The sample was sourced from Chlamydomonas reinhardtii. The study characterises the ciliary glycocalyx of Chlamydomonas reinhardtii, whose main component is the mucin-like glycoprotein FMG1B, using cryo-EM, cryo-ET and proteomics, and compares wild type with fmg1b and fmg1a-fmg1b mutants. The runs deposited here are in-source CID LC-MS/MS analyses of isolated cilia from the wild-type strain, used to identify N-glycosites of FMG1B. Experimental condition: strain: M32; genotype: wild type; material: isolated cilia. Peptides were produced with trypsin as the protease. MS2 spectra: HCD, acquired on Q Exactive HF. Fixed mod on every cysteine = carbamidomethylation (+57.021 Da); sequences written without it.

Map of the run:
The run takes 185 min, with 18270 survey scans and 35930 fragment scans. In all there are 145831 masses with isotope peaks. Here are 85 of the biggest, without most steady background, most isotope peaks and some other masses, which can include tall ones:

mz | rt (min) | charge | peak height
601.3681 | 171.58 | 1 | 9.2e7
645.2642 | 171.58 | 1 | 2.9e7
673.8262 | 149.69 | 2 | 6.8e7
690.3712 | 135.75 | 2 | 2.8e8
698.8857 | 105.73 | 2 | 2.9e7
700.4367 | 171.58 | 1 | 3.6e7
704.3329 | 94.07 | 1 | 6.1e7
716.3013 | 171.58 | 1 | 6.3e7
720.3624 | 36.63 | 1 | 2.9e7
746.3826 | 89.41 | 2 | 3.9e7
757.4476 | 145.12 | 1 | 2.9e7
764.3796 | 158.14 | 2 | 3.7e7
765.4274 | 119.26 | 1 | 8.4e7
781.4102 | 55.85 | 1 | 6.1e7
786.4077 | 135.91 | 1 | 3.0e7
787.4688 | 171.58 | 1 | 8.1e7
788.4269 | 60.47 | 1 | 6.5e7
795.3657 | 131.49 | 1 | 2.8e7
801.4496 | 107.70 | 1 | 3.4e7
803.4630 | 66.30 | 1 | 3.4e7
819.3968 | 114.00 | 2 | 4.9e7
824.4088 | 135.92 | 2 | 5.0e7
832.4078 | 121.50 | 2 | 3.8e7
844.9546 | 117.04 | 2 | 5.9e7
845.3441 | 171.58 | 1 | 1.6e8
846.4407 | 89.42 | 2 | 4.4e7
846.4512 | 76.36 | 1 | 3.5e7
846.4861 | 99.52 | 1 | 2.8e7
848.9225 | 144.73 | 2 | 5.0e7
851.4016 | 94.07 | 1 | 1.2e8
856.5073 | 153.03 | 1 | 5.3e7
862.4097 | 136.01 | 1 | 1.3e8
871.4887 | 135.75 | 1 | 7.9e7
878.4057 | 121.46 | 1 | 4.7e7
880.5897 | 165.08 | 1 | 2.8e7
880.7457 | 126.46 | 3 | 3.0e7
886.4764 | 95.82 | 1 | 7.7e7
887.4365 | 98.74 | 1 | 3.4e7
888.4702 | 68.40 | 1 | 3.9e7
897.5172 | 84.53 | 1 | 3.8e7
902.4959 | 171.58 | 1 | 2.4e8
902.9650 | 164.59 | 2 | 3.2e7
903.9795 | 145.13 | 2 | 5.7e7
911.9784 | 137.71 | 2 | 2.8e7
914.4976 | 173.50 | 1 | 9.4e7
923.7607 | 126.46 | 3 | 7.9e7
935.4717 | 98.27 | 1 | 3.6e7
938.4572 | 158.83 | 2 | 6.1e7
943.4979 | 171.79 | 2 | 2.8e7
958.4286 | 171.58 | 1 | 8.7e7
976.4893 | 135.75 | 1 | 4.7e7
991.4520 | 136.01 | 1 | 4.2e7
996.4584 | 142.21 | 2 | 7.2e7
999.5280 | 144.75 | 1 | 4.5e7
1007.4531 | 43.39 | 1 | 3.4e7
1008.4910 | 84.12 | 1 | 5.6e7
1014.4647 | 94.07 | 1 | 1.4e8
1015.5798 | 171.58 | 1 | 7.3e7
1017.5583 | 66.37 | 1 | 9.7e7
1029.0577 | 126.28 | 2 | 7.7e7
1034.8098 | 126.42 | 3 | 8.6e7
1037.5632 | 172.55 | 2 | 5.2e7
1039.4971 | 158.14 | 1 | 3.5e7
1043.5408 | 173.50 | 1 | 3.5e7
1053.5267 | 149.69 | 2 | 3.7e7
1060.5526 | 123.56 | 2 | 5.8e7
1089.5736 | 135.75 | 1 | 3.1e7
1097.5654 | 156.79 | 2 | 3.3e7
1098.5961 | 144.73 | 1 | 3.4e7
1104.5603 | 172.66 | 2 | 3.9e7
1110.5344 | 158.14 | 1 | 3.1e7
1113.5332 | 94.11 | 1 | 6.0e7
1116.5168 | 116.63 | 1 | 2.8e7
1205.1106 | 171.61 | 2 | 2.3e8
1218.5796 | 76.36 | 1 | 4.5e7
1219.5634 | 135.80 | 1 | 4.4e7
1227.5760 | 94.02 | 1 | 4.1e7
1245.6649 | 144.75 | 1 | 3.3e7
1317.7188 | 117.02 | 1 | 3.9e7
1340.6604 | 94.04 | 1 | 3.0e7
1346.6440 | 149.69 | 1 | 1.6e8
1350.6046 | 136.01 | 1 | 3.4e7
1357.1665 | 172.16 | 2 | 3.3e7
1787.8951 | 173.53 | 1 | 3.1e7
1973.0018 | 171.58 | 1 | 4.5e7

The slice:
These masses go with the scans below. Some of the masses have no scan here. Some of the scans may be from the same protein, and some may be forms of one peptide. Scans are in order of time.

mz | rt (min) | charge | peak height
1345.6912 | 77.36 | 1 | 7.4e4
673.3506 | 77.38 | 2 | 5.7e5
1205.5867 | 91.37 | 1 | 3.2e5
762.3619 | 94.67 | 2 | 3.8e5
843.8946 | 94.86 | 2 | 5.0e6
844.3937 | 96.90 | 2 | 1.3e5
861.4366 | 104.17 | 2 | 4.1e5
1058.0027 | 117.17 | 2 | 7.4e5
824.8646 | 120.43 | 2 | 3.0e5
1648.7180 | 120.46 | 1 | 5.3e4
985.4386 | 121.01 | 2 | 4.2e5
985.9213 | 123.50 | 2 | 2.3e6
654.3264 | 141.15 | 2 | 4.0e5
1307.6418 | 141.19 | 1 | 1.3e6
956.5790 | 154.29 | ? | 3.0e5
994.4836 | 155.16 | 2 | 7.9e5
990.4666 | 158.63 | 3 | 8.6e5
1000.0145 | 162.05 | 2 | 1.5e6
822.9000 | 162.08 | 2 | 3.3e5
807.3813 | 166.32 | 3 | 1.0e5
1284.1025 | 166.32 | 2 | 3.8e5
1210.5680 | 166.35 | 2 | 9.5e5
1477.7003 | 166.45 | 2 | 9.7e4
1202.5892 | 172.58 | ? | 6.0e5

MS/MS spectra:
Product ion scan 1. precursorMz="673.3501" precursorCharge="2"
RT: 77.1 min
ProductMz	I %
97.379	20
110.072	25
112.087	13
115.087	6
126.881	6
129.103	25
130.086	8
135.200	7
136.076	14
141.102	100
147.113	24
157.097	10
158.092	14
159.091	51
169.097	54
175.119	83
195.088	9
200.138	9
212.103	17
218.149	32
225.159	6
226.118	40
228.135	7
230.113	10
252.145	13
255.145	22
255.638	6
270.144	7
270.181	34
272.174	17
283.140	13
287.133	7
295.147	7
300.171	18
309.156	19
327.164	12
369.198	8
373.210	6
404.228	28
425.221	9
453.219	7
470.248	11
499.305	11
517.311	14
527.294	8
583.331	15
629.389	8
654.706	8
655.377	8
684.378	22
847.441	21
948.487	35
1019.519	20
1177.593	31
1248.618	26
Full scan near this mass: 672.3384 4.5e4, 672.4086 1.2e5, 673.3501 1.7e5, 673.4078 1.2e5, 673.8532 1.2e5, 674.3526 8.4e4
Annotated peaks:
y1 +R: 175.119
y3 +GH: 369.198
y4 +T: 470.248
y5 +L: 583.331
y6 +T: 684.378
y7 +Y: 847.441
y8 +T: 948.487
y9 +A: 1019.519
y11 +GT: 1177.593
b2 +PA: 169.097
b3 +G: 226.118
b4 +T: 327.164
y1-NH3: 158.092
y2-NH3: 295.147
y4-NH3: 453.219
b4-H2O: 309.156
a2: 141.102
int GH: 195.088
int AGT-H2O: 212.103
int AGT: 230.113
int TLTG: 373.210
immonium H: 110.072
immonium R-NH3: 112.087
immonium Y: 136.076
Ranked matches:
1) PAGTATYTLTGHR, firm

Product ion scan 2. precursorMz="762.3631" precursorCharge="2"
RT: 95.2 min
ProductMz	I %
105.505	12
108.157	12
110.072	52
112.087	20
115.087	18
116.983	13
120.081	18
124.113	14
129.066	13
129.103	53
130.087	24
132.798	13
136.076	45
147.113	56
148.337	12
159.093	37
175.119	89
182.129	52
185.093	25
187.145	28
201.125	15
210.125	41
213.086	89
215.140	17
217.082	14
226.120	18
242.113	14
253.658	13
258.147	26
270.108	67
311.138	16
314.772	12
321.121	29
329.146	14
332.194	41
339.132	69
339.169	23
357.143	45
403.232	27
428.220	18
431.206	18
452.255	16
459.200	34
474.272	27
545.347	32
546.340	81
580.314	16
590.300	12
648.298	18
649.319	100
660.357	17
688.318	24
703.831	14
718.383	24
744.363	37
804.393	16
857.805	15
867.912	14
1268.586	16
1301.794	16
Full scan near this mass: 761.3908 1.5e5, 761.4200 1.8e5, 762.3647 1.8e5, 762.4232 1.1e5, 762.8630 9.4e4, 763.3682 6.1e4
Annotated peaks:
y1 +K: 147.113
y3 +GQ: 332.194
y4 +A: 403.232
y5 +A: 474.272
y6 +W: 660.357
y8 +GS: 804.393
b2 +PD: 213.086
b3 +G: 270.108
b4 +S: 357.143
y1-H2O: 129.103
y1-NH3: 130.087
y2-NH3: 258.147
b4-H2O: 339.132
a2: 185.093
a3: 242.113
a4: 329.146
immonium Y: 136.076
immonium W: 159.093
Ranked matches:
1) PDGSVYTGSWAAGQK, firm

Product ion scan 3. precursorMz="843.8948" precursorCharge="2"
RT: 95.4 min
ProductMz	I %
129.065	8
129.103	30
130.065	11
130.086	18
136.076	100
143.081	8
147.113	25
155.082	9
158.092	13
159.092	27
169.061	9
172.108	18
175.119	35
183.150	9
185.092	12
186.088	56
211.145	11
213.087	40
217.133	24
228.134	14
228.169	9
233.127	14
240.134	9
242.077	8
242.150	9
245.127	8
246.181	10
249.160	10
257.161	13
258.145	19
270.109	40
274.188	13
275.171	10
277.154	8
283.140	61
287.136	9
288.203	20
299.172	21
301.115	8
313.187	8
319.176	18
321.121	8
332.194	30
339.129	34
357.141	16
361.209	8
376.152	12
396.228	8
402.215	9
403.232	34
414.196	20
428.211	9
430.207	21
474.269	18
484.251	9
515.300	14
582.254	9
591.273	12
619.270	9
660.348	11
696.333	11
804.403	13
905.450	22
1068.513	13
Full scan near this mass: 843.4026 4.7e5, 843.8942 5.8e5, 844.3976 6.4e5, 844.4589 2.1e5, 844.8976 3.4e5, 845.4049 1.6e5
Compared with scan 2, this peptide measures about 163.06 Da heavier. The peaks in common include that scan's y1, y3, y4, y5, y6 and y8. Moved by the same mass: that scan's b2 to 376.152 (b3 here).
Annotated peaks:
y1 +K: 147.113
y2 +Q: 275.171
y3 +G: 332.194
y4 +A: 403.232
y5 +A: 474.269
y6 +W: 660.348
y8 +GS: 804.403
y9 +T: 905.450
y10 +Y: 1068.513
b3 +YPD: 376.152
b6 +GSV: 619.270
y1-H2O: 129.103
y1-NH3: 130.086
y2-H2O: 257.161
y2-NH3: 258.145
a2: 233.127
int PDG: 270.109
int PDGS: 357.141
immonium Y: 136.076
immonium W: 159.092
Ranked matches:
1) YPDGSVYTGSWAAGQK, firm

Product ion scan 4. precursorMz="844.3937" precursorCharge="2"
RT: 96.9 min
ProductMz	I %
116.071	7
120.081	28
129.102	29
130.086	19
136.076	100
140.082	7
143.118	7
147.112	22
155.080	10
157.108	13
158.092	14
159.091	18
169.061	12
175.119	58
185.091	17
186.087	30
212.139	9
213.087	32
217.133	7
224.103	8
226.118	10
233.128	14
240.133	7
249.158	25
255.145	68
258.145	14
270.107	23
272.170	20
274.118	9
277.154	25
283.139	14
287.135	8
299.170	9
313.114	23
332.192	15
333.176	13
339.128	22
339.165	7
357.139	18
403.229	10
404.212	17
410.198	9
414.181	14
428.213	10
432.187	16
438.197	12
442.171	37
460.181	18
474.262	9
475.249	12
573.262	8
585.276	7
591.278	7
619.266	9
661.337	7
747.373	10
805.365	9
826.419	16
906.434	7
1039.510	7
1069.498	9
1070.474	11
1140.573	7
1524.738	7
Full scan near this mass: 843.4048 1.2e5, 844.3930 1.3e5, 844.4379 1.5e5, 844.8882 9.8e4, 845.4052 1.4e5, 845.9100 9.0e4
Relative to scan 3, the neutral mass is about 1.00 Da heavier. Shared peaks include scan 3's b6 and y1. Shifted by that mass: that scan's y6 to 661.337, y9 to 906.434, y10 to 1069.498.
Annotated peaks:
y1 +K: 147.112
y3 +GQ(deam): 333.176
y4 +A: 404.212
y5 +A: 475.249
y6 +W: 661.337
y9 +TGS: 906.434
y10 +Y: 1069.498
b6: 619.266
y1-H2O: 129.102
y1-NH3: 130.086
y2-H2O: 258.145
a2: 233.128
a6: 591.278
int PDG: 270.107
int PDGS: 357.139
int TGSW: 432.187
immonium Y: 136.076
immonium W: 159.091
Ranked matches:
1) YPDGSVYTGSWAAGQ(deam)K, good

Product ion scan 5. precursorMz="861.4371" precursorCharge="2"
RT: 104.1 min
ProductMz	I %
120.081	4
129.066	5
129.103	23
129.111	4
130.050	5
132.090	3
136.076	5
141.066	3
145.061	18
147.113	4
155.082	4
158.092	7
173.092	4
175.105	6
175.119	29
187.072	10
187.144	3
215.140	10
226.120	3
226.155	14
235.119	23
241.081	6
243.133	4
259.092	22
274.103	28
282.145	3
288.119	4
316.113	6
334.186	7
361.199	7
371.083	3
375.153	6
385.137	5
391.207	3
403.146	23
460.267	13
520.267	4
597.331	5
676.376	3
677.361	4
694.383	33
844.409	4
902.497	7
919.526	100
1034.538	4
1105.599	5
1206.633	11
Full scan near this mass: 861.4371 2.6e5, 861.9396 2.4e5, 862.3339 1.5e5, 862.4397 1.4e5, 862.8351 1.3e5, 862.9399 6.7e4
Annotated peaks:
y1 +R: 175.119
y2 +W: 361.199
y3 +V: 460.267
y4 +H: 597.331
y5 +P: 694.383
y7 +PK: 919.526
y9 +AD: 1105.599
y10 +T: 1206.633
b2 +SG: 145.061
b3 +E: 274.103
b4 +E: 403.146
y1-NH3: 158.092
y7-NH3: 902.497
b4-H2O: 385.137
a4: 375.153
int TA-H2O: 155.082
int TA: 173.092
int GE: 187.072
int IT-CO: 187.144
int IT: 215.140
int PK: 226.155
int PH: 235.119
int EE-H2O: 241.081
int EI: 243.133
int EE: 259.092
int TAD: 288.119
int GEE: 316.113
int PHV: 334.186
int PHVW: 520.267
Ranked matches:
1) SGEEITADPKPHVWR, firm

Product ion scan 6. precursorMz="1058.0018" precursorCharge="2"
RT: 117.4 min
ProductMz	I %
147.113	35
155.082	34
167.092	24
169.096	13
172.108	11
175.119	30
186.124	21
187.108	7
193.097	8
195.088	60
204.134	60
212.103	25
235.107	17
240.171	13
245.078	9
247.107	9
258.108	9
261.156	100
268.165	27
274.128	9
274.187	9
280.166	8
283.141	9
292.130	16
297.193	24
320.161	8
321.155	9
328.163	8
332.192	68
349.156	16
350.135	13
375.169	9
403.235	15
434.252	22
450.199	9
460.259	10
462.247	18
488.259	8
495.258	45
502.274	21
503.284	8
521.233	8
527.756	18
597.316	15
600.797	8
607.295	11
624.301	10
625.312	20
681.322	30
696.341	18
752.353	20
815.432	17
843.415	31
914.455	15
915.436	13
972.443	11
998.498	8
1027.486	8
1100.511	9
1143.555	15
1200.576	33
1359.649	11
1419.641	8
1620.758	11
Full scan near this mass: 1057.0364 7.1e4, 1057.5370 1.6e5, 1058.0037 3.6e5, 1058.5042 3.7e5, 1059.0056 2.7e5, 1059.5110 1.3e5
Annotated peaks:
y1 +K: 147.113
y2 +G: 204.134
y3 +G: 261.156
y4 +A: 332.192
y5 +Y: 495.258
y6 +E: 624.301
y7 +G: 681.322
y8 +A: 752.353
y9 +Y: 915.436
y10 +G: 972.443
y12 +GA: 1100.511
y15 +FAT: 1419.641
b2 +HG: 195.088
b4 +PG: 349.156
b5 +L: 462.247
b6 +Y: 625.312
b7 +A: 696.341
b8 +F: 843.415
b9 +A: 914.455
b12 +TGA: 1143.555
b13 +G: 1200.576
b13^2+: 600.797
b17: 1620.758
y2-H2O: 186.124
y2-NH3: 187.108
b3-H2O: 274.128
b6-H2O: 607.295
b11-H2O^2+: 527.756
a2: 167.092
a5: 434.252
a6: 597.316
int GP: 155.082
int GPG: 212.103
int YA: 235.107
int AGE: 258.108
int PGL: 268.165
int AGY: 292.130
int FAT: 320.161
int GEY: 350.135
Ranked matches:
1) HGPGLYAFATGAGYAGEYAGGK, firm

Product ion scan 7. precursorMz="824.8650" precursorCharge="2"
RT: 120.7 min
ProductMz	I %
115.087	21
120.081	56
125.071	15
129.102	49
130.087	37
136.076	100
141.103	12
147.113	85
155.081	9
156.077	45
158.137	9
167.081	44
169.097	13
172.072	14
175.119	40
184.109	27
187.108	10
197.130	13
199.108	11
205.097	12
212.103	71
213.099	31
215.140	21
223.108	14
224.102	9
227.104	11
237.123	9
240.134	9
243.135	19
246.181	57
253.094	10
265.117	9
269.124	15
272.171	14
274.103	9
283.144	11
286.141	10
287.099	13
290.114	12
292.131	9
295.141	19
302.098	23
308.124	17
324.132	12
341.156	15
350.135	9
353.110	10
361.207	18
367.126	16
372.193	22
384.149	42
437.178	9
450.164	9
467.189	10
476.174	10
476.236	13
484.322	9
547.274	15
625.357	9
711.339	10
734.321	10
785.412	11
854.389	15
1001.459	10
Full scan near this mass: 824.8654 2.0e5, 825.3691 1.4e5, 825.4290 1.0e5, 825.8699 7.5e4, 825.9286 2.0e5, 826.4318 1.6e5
Annotated peaks:
y1 +K: 147.113
y2 +V: 246.181
y3 +D: 361.207
y4 +D: 476.236
y5 +A: 547.274
y8 +GSY: 854.389
y9 +F: 1001.459
b2 +PN: 212.103
b3 +G: 269.124
b4 +D: 384.149
y1-H2O: 129.102
y1-NH3: 130.087
b4-NH3: 367.126
b5-H2O: 467.189
a2: 184.109
int NG: 172.072
int FG: 205.097
int TY-CO: 237.123
int TY: 265.117
int GDT: 274.103
int NGD: 287.099
int GSY-H2O: 290.114
int FGS: 292.131
int ADD: 302.098
int GSY: 308.124
int YAD: 350.135
immonium F: 120.081
immonium Y: 136.076
Ranked matches:
1) PNGDTYFGSYADDVK, firm

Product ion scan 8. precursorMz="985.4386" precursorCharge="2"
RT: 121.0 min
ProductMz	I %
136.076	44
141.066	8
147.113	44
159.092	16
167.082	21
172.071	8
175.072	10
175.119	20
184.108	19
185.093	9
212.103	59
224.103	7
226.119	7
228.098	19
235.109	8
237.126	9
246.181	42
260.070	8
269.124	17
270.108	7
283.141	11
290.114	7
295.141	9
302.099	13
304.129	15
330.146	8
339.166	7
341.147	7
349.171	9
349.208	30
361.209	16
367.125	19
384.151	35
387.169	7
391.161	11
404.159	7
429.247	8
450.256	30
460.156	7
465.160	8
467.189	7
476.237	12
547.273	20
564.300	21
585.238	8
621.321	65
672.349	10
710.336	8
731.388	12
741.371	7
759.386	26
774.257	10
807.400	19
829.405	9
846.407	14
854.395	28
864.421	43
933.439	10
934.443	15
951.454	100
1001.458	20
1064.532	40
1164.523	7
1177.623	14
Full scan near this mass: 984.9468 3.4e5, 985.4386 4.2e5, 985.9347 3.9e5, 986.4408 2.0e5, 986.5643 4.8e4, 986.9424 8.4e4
Compared with scan 7, the neutral mass is about 321.15 Da heavier. Recurring here: that scan's y1, y2, y3, y4, y5, y8 and y9.
Annotated peaks:
y1 +K: 147.113
y2 +V: 246.181
y3 +D: 361.209
y4 +D: 476.237
y5 +A: 547.273
y6 +Y: 710.336
y8 +GS: 854.395
y9 +F: 1001.458
y10 +Y: 1164.523
b2 +SS: 175.072
b3-H2O: 304.129
int PNG: 269.124
int ADD: 302.099
int PNGD: 384.151
int YADD: 465.160
immonium Y: 136.076
Ranked matches:
1) SSFPNGDTYFGSYADDVK, firm

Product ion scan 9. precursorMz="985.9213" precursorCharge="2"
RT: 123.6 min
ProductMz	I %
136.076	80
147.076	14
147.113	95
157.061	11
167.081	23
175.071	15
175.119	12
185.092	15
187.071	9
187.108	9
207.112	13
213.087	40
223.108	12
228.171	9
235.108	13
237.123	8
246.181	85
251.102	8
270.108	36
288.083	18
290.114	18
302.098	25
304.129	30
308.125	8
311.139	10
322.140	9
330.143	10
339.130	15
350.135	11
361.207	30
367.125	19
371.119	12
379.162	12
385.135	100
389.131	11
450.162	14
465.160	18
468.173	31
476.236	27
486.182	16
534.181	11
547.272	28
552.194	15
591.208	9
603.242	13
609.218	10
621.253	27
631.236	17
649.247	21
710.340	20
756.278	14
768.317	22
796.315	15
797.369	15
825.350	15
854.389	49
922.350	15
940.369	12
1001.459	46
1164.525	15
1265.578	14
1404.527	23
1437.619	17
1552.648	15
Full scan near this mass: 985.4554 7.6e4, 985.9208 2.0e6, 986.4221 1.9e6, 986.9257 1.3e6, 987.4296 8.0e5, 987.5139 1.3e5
Relative to scan 8, the neutral mass is about 0.97 Da heavier. Recurring here: that scan's y2, y3, y4, y5, y6, y8, y9 and y10.
Annotated peaks:
y1 +K: 147.113
y2 +V: 246.181
y3 +D: 361.207
y4 +D: 476.236
y5 +A: 547.272
y6 +Y: 710.340
y7 +S: 797.369
y8 +G: 854.389
y9 +F: 1001.459
y10 +Y: 1164.525
y11 +T: 1265.578
y13 +GD: 1437.619
y14 +N(deam): 1552.648
y15^2+ +P: 825.350
b2 +SS: 175.071
b3 +F: 322.140
y2-H2O: 228.171
y14-NH3^2+: 768.317
b2-H2O: 157.061
b3-H2O: 304.129
a2: 147.076
int PN(deam)-CO: 185.092
int AD: 187.071
int SF-CO: 207.112
int PN(deam): 213.087
int SY-CO: 223.108
int SF: 235.108
int SY: 251.102
int PN(deam)G: 270.108
int N(deam)GD: 288.083
int GSY-H2O: 290.114
int ADD: 302.098
int GSY: 308.125
int YF: 311.139
int YAD: 350.135
int GSYA: 379.162
int PN(deam)GD: 385.135
int N(deam)GDT: 389.131
int YADD: 465.160
int PN(deam)GDT: 486.182
int PN(deam)GDTY: 649.247
immonium Y: 136.076
Ranked matches:
1) SSFPN(deam)GDTYFGSYADDVK, firm

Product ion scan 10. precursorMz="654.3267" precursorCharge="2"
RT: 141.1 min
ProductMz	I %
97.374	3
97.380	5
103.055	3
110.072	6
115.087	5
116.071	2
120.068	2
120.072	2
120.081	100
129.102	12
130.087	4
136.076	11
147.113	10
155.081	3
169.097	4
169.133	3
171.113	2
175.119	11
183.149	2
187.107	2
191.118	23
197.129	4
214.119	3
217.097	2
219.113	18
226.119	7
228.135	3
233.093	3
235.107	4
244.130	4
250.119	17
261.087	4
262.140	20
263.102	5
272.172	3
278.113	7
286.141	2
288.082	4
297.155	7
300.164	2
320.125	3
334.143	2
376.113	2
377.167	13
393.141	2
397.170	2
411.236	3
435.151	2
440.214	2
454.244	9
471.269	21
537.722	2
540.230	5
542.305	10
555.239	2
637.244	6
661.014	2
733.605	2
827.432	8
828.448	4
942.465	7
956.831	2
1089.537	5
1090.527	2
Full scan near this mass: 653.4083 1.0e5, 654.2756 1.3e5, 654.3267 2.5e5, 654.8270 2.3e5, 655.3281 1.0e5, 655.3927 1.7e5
Annotated peaks:
y1 +R: 175.119
y5: 471.269
y6 +A: 542.305
y9 +GDL: 827.432
y10 +D: 942.465
y11 +F: 1089.537
b2 +FA: 219.113
y3-NH3: 300.164
y5-NH3: 454.244
a2: 191.118
int PG: 155.081
int AP: 169.097
int APG: 226.119
int FD-CO: 235.107
int FD: 263.102
int GDL: 286.141
int DGD: 288.082
int APGA: 297.155
int FDG: 320.125
int FDGD: 435.151
immonium F: 120.081
Ranked matches:
1) FAFDGDLAPGAAR, firm

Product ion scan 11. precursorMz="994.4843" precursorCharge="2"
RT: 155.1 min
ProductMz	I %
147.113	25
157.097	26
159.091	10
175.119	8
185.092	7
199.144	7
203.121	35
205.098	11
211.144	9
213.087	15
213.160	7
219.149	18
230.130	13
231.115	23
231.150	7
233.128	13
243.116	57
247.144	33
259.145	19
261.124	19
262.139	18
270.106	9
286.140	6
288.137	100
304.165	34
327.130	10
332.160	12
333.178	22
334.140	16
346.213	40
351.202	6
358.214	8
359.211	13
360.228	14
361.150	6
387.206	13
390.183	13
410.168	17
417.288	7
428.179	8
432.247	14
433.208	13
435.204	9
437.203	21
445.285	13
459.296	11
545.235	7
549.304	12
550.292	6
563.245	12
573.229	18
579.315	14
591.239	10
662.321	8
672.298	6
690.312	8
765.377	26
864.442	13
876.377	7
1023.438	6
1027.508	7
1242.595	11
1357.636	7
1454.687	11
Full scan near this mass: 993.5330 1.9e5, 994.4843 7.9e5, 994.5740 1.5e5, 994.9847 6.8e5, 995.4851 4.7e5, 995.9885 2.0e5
Annotated peaks:
y1 +K: 147.113
y2 +D: 262.139
y3 +A: 333.178
y4 +V: 432.247
y5 +F: 579.315
y7 +GE: 765.377
y8 +V: 864.442
y9 +Y: 1027.508
y12 +GGT: 1242.595
y13 +D: 1357.636
y14 +P: 1454.687
b2 +GV: 157.097
b3 +M: 288.137
b4 +V: 387.206
a4: 359.211
int PDG: 270.106
int VGE: 286.140
int PDGG: 327.130
int GEF: 334.140
int PDGGT: 428.179
int VGEF: 433.208
int PDGGTY: 591.239
Ranked matches:
1) GVMVFPDGGTYVGEFVADK, firm

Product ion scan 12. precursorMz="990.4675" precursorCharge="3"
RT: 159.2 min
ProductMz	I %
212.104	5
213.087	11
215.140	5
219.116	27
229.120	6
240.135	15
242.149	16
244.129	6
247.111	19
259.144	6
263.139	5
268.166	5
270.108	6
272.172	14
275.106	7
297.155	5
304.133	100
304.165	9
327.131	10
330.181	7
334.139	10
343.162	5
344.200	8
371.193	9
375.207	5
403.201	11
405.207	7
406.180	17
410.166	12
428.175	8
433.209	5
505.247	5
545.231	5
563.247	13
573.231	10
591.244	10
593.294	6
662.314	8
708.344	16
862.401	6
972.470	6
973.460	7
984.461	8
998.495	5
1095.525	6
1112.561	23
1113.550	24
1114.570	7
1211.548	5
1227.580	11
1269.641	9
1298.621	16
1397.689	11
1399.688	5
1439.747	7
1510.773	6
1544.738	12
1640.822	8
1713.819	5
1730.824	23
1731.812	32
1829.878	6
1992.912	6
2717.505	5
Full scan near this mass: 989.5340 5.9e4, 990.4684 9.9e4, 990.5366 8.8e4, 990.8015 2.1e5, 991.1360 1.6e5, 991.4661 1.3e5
Annotated peaks:
y6: 708.344
y8 +FE: 984.461
y9 +K: 1112.561
y10 +D: 1227.580
y11 +A: 1298.621
y12 +V: 1397.689
y13 +F: 1544.738
y15 +GE: 1730.824
y16 +V: 1829.878
y17 +Y: 1992.912
b3 +GVM(ox): 304.133
b4 +V: 403.201
y9-NH3: 1095.525
y15-NH3: 1713.819
b3-CH4SO: 240.135
a4: 375.207
int PDG: 270.108
int PDGG: 327.131
int GEF: 334.139
int VFP: 344.200
int VGEF: 433.209
int PDGGTY: 591.244
Ranked matches:
1) GVM(ox)VFPDGGTYVGEFVADKFEGQGQYR, good

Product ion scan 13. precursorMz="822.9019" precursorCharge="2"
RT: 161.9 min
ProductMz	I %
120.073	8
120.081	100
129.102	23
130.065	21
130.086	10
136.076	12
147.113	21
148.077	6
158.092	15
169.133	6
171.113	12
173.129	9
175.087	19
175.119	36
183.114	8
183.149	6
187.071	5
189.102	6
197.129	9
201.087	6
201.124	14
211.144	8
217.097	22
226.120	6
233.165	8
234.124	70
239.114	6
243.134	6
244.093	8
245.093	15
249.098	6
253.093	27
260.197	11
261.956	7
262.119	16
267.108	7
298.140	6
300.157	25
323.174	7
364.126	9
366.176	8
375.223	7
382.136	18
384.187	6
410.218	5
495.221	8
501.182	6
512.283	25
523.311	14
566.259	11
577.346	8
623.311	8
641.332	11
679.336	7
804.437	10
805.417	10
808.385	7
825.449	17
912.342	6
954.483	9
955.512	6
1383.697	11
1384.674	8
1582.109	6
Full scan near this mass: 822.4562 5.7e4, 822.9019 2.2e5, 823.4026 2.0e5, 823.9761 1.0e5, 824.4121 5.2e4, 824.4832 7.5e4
Annotated peaks:
y1 +K: 147.113
y2 +L: 260.197
y3 +D: 375.223
y4 +H: 512.283
y5 +E: 641.332
y7 +AI: 825.449
y8 +E: 954.483
b2 +NF: 262.119
y1-H2O: 129.102
y1-NH3: 130.086
y5-H2O: 623.311
b2-NH3: 245.093
a2: 234.124
int EHD-H2O: 364.126
int HDL: 366.176
int EHD: 382.136
int IEHD: 495.221
immonium F: 120.081
Ranked matches:
1) NFGGDSLEAIEHDLK, firm

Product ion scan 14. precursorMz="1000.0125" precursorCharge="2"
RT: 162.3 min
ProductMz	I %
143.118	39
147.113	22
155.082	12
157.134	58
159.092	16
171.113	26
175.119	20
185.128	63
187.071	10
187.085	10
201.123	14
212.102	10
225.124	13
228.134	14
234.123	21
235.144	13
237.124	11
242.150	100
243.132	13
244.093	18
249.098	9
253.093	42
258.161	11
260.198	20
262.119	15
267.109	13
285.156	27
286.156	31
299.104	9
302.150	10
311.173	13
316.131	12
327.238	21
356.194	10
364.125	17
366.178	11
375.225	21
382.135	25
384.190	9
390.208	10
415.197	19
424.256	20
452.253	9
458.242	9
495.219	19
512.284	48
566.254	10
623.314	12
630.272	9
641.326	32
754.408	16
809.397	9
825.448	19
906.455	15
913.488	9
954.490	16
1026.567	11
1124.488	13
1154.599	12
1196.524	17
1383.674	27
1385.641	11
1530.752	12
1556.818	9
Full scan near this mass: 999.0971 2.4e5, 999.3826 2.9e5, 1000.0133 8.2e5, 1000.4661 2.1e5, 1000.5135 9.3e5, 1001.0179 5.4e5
Against scan 13, the neutral mass is about 354.22 Da heavier. The peaks in common include scan 13's y1, y2, y3, y4, y5, y7 and y8.
Annotated peaks:
y1 +K: 147.113
y2 +L: 260.198
y3 +D: 375.225
y4 +H: 512.284
y5 +E: 641.326
y6 +I: 754.408
y7 +A: 825.448
y8 +E: 954.490
y10 +SL: 1154.599
y13 +GGD: 1383.674
y14 +F: 1530.752
b2 +AL: 185.128
b3 +G: 242.150
y5-H2O: 623.314
b5-NH3: 452.253
a2: 157.134
int FGG: 262.119
int GLN: 285.156
int EHD-H2O: 364.125
int HDL: 366.178
int EHD: 382.135
int IEHD: 495.219
Ranked matches:
1) ALGLNFGGDSLEAIEHDLK, firm

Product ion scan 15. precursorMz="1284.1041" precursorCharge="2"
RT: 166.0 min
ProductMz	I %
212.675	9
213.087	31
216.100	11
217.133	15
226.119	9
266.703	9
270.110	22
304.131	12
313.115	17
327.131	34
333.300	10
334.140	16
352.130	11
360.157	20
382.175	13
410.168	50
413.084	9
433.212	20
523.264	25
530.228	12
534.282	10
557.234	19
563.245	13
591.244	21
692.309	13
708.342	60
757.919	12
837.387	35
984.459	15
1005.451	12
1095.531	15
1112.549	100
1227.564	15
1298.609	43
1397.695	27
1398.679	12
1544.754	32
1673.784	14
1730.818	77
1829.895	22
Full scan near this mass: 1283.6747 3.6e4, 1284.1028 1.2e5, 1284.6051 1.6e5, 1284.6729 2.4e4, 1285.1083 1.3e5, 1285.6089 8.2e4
Against scan 12, the neutral mass is about 402.19 Da lighter. Recurring here: scan 12's y6, y8, y9, y10, y11, y12, y13 and y16.
Annotated peaks:
y4: 523.264
y6 +GQ: 708.342
y8 +FE: 984.459
y9 +K: 1112.549
y10 +D: 1227.564
y11 +A: 1298.609
y12 +V: 1397.695
y13 +F: 1544.754
y14 +E: 1673.784
y16 +VG: 1829.895
b3 +FPD: 360.157
b8: 837.387
b16: 1730.818
y9-NH3: 1095.531
b6-H2O: 557.234
a2: 217.133
int PD: 213.087
int GGT: 216.100
int PDG: 270.110
int PDGG: 327.131
int GEF: 334.140
int VGEF: 433.212
int PDGGTY: 591.244
Ranked matches:
1) FPDGGTYVGEFVADKFEGQGQYR, firm

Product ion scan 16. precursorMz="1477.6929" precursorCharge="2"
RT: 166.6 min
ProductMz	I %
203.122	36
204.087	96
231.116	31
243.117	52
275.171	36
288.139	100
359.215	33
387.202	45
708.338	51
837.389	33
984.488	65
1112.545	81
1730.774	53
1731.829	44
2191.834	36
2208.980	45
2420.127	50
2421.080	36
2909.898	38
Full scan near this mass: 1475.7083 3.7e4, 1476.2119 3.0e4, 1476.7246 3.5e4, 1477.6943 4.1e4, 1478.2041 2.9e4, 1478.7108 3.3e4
Annotated peaks: none
Ranked matches: unassigned

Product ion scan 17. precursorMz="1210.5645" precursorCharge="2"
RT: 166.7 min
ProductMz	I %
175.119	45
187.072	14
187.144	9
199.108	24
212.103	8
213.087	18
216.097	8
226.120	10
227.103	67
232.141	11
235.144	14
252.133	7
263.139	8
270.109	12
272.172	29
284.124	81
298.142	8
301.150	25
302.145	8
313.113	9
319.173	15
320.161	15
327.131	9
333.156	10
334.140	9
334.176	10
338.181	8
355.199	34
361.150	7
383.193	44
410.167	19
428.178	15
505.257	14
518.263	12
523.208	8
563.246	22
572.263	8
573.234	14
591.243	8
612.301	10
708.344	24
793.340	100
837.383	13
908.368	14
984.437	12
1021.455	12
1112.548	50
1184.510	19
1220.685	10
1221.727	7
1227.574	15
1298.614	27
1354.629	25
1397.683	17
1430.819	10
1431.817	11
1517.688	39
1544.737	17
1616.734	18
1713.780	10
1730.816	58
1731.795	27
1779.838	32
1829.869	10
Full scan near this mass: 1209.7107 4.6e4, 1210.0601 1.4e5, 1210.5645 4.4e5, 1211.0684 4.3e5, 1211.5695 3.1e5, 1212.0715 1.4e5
Relative to scan 15, the neutral mass is about 147.08 Da lighter. The peaks in common include scan 15's y6, y9, y10, y11, y12, y13 and y16. Shifted by that mass: scan 15's y8 to 837.383 (y7 here).
Annotated peaks:
y1 +R: 175.119
y2 +Y: 338.181
y6: 708.344
y7 +E: 837.383
y9 +KF: 1112.548
y10 +D: 1227.574
y11 +A: 1298.614
y12 +V: 1397.683
y13 +F: 1544.737
y15 +GE: 1730.816
y16 +V: 1829.869
b2 +PD: 213.087
b3 +G: 270.109
b4 +G: 327.131
b5 +T: 428.178
b6 +Y: 591.243
y15-NH3: 1713.780
b5-H2O: 410.167
b6-H2O: 573.234
a6: 563.246
int GGT: 216.097
int YVG: 320.161
int GEF: 334.140
Ranked matches:
1) PDGGTYVGEFVADKFEGQGQYR, firm

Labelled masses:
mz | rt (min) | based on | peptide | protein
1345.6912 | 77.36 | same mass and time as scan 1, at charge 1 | PAGTATYTLTGHR | RSP1
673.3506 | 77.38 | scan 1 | PAGTATYTLTGHR | RSP1
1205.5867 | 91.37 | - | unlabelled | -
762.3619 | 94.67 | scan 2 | PDGSVYTGSWAAGQK | RSP1
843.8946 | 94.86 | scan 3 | YPDGSVYTGSWAAGQK | RSP1
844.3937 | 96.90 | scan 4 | YPDGSVYTGSWAAGQ(deam)K | RSP1
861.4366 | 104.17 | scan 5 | SGEEITADPKPHVWR | RSP1
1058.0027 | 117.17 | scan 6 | HGPGLYAFATGAGYAGEYAGGK | RSP1
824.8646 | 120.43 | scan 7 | PNGDTYFGSYADDVK | RSP1
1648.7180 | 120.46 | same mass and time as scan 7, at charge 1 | PNGDTYFGSYADDVK | RSP1
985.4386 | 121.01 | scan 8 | SSFPNGDTYFGSYADDVK | RSP1
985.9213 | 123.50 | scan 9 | SSFPN(deam)GDTYFGSYADDVK | RSP1
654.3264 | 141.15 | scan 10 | FAFDGDLAPGAAR | RSP1
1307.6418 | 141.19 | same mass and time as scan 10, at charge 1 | FAFDGDLAPGAAR | RSP1
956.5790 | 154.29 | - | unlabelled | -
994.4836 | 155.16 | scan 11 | GVMVFPDGGTYVGEFVADK | RSP1
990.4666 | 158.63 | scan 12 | GVM(ox)VFPDGGTYVGEFVADKFEGQGQYR | RSP1
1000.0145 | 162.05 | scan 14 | ALGLNFGGDSLEAIEHDLK | RSP1
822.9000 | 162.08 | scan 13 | NFGGDSLEAIEHDLK | RSP1
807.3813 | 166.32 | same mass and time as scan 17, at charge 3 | PDGGTYVGEFVADKFEGQGQYR | RSP1
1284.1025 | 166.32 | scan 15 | FPDGGTYVGEFVADKFEGQGQYR | RSP1
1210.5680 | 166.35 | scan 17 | PDGGTYVGEFVADKFEGQGQYR | RSP1
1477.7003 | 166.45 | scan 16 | unlabelled | -
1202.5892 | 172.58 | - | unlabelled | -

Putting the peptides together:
- Scans 1, 2, 3, 4, 5, 6, 7, 8, 9, 10, 11, 12, 13, 14, 15 and 17: 14 peptides of Flagellar radial spoke protein 1 (RSP1, Q27YU0). These scans cover residues 512-526, 529-547, 550-562, 569-608, 613-655 and 700-712 of its 814 residues.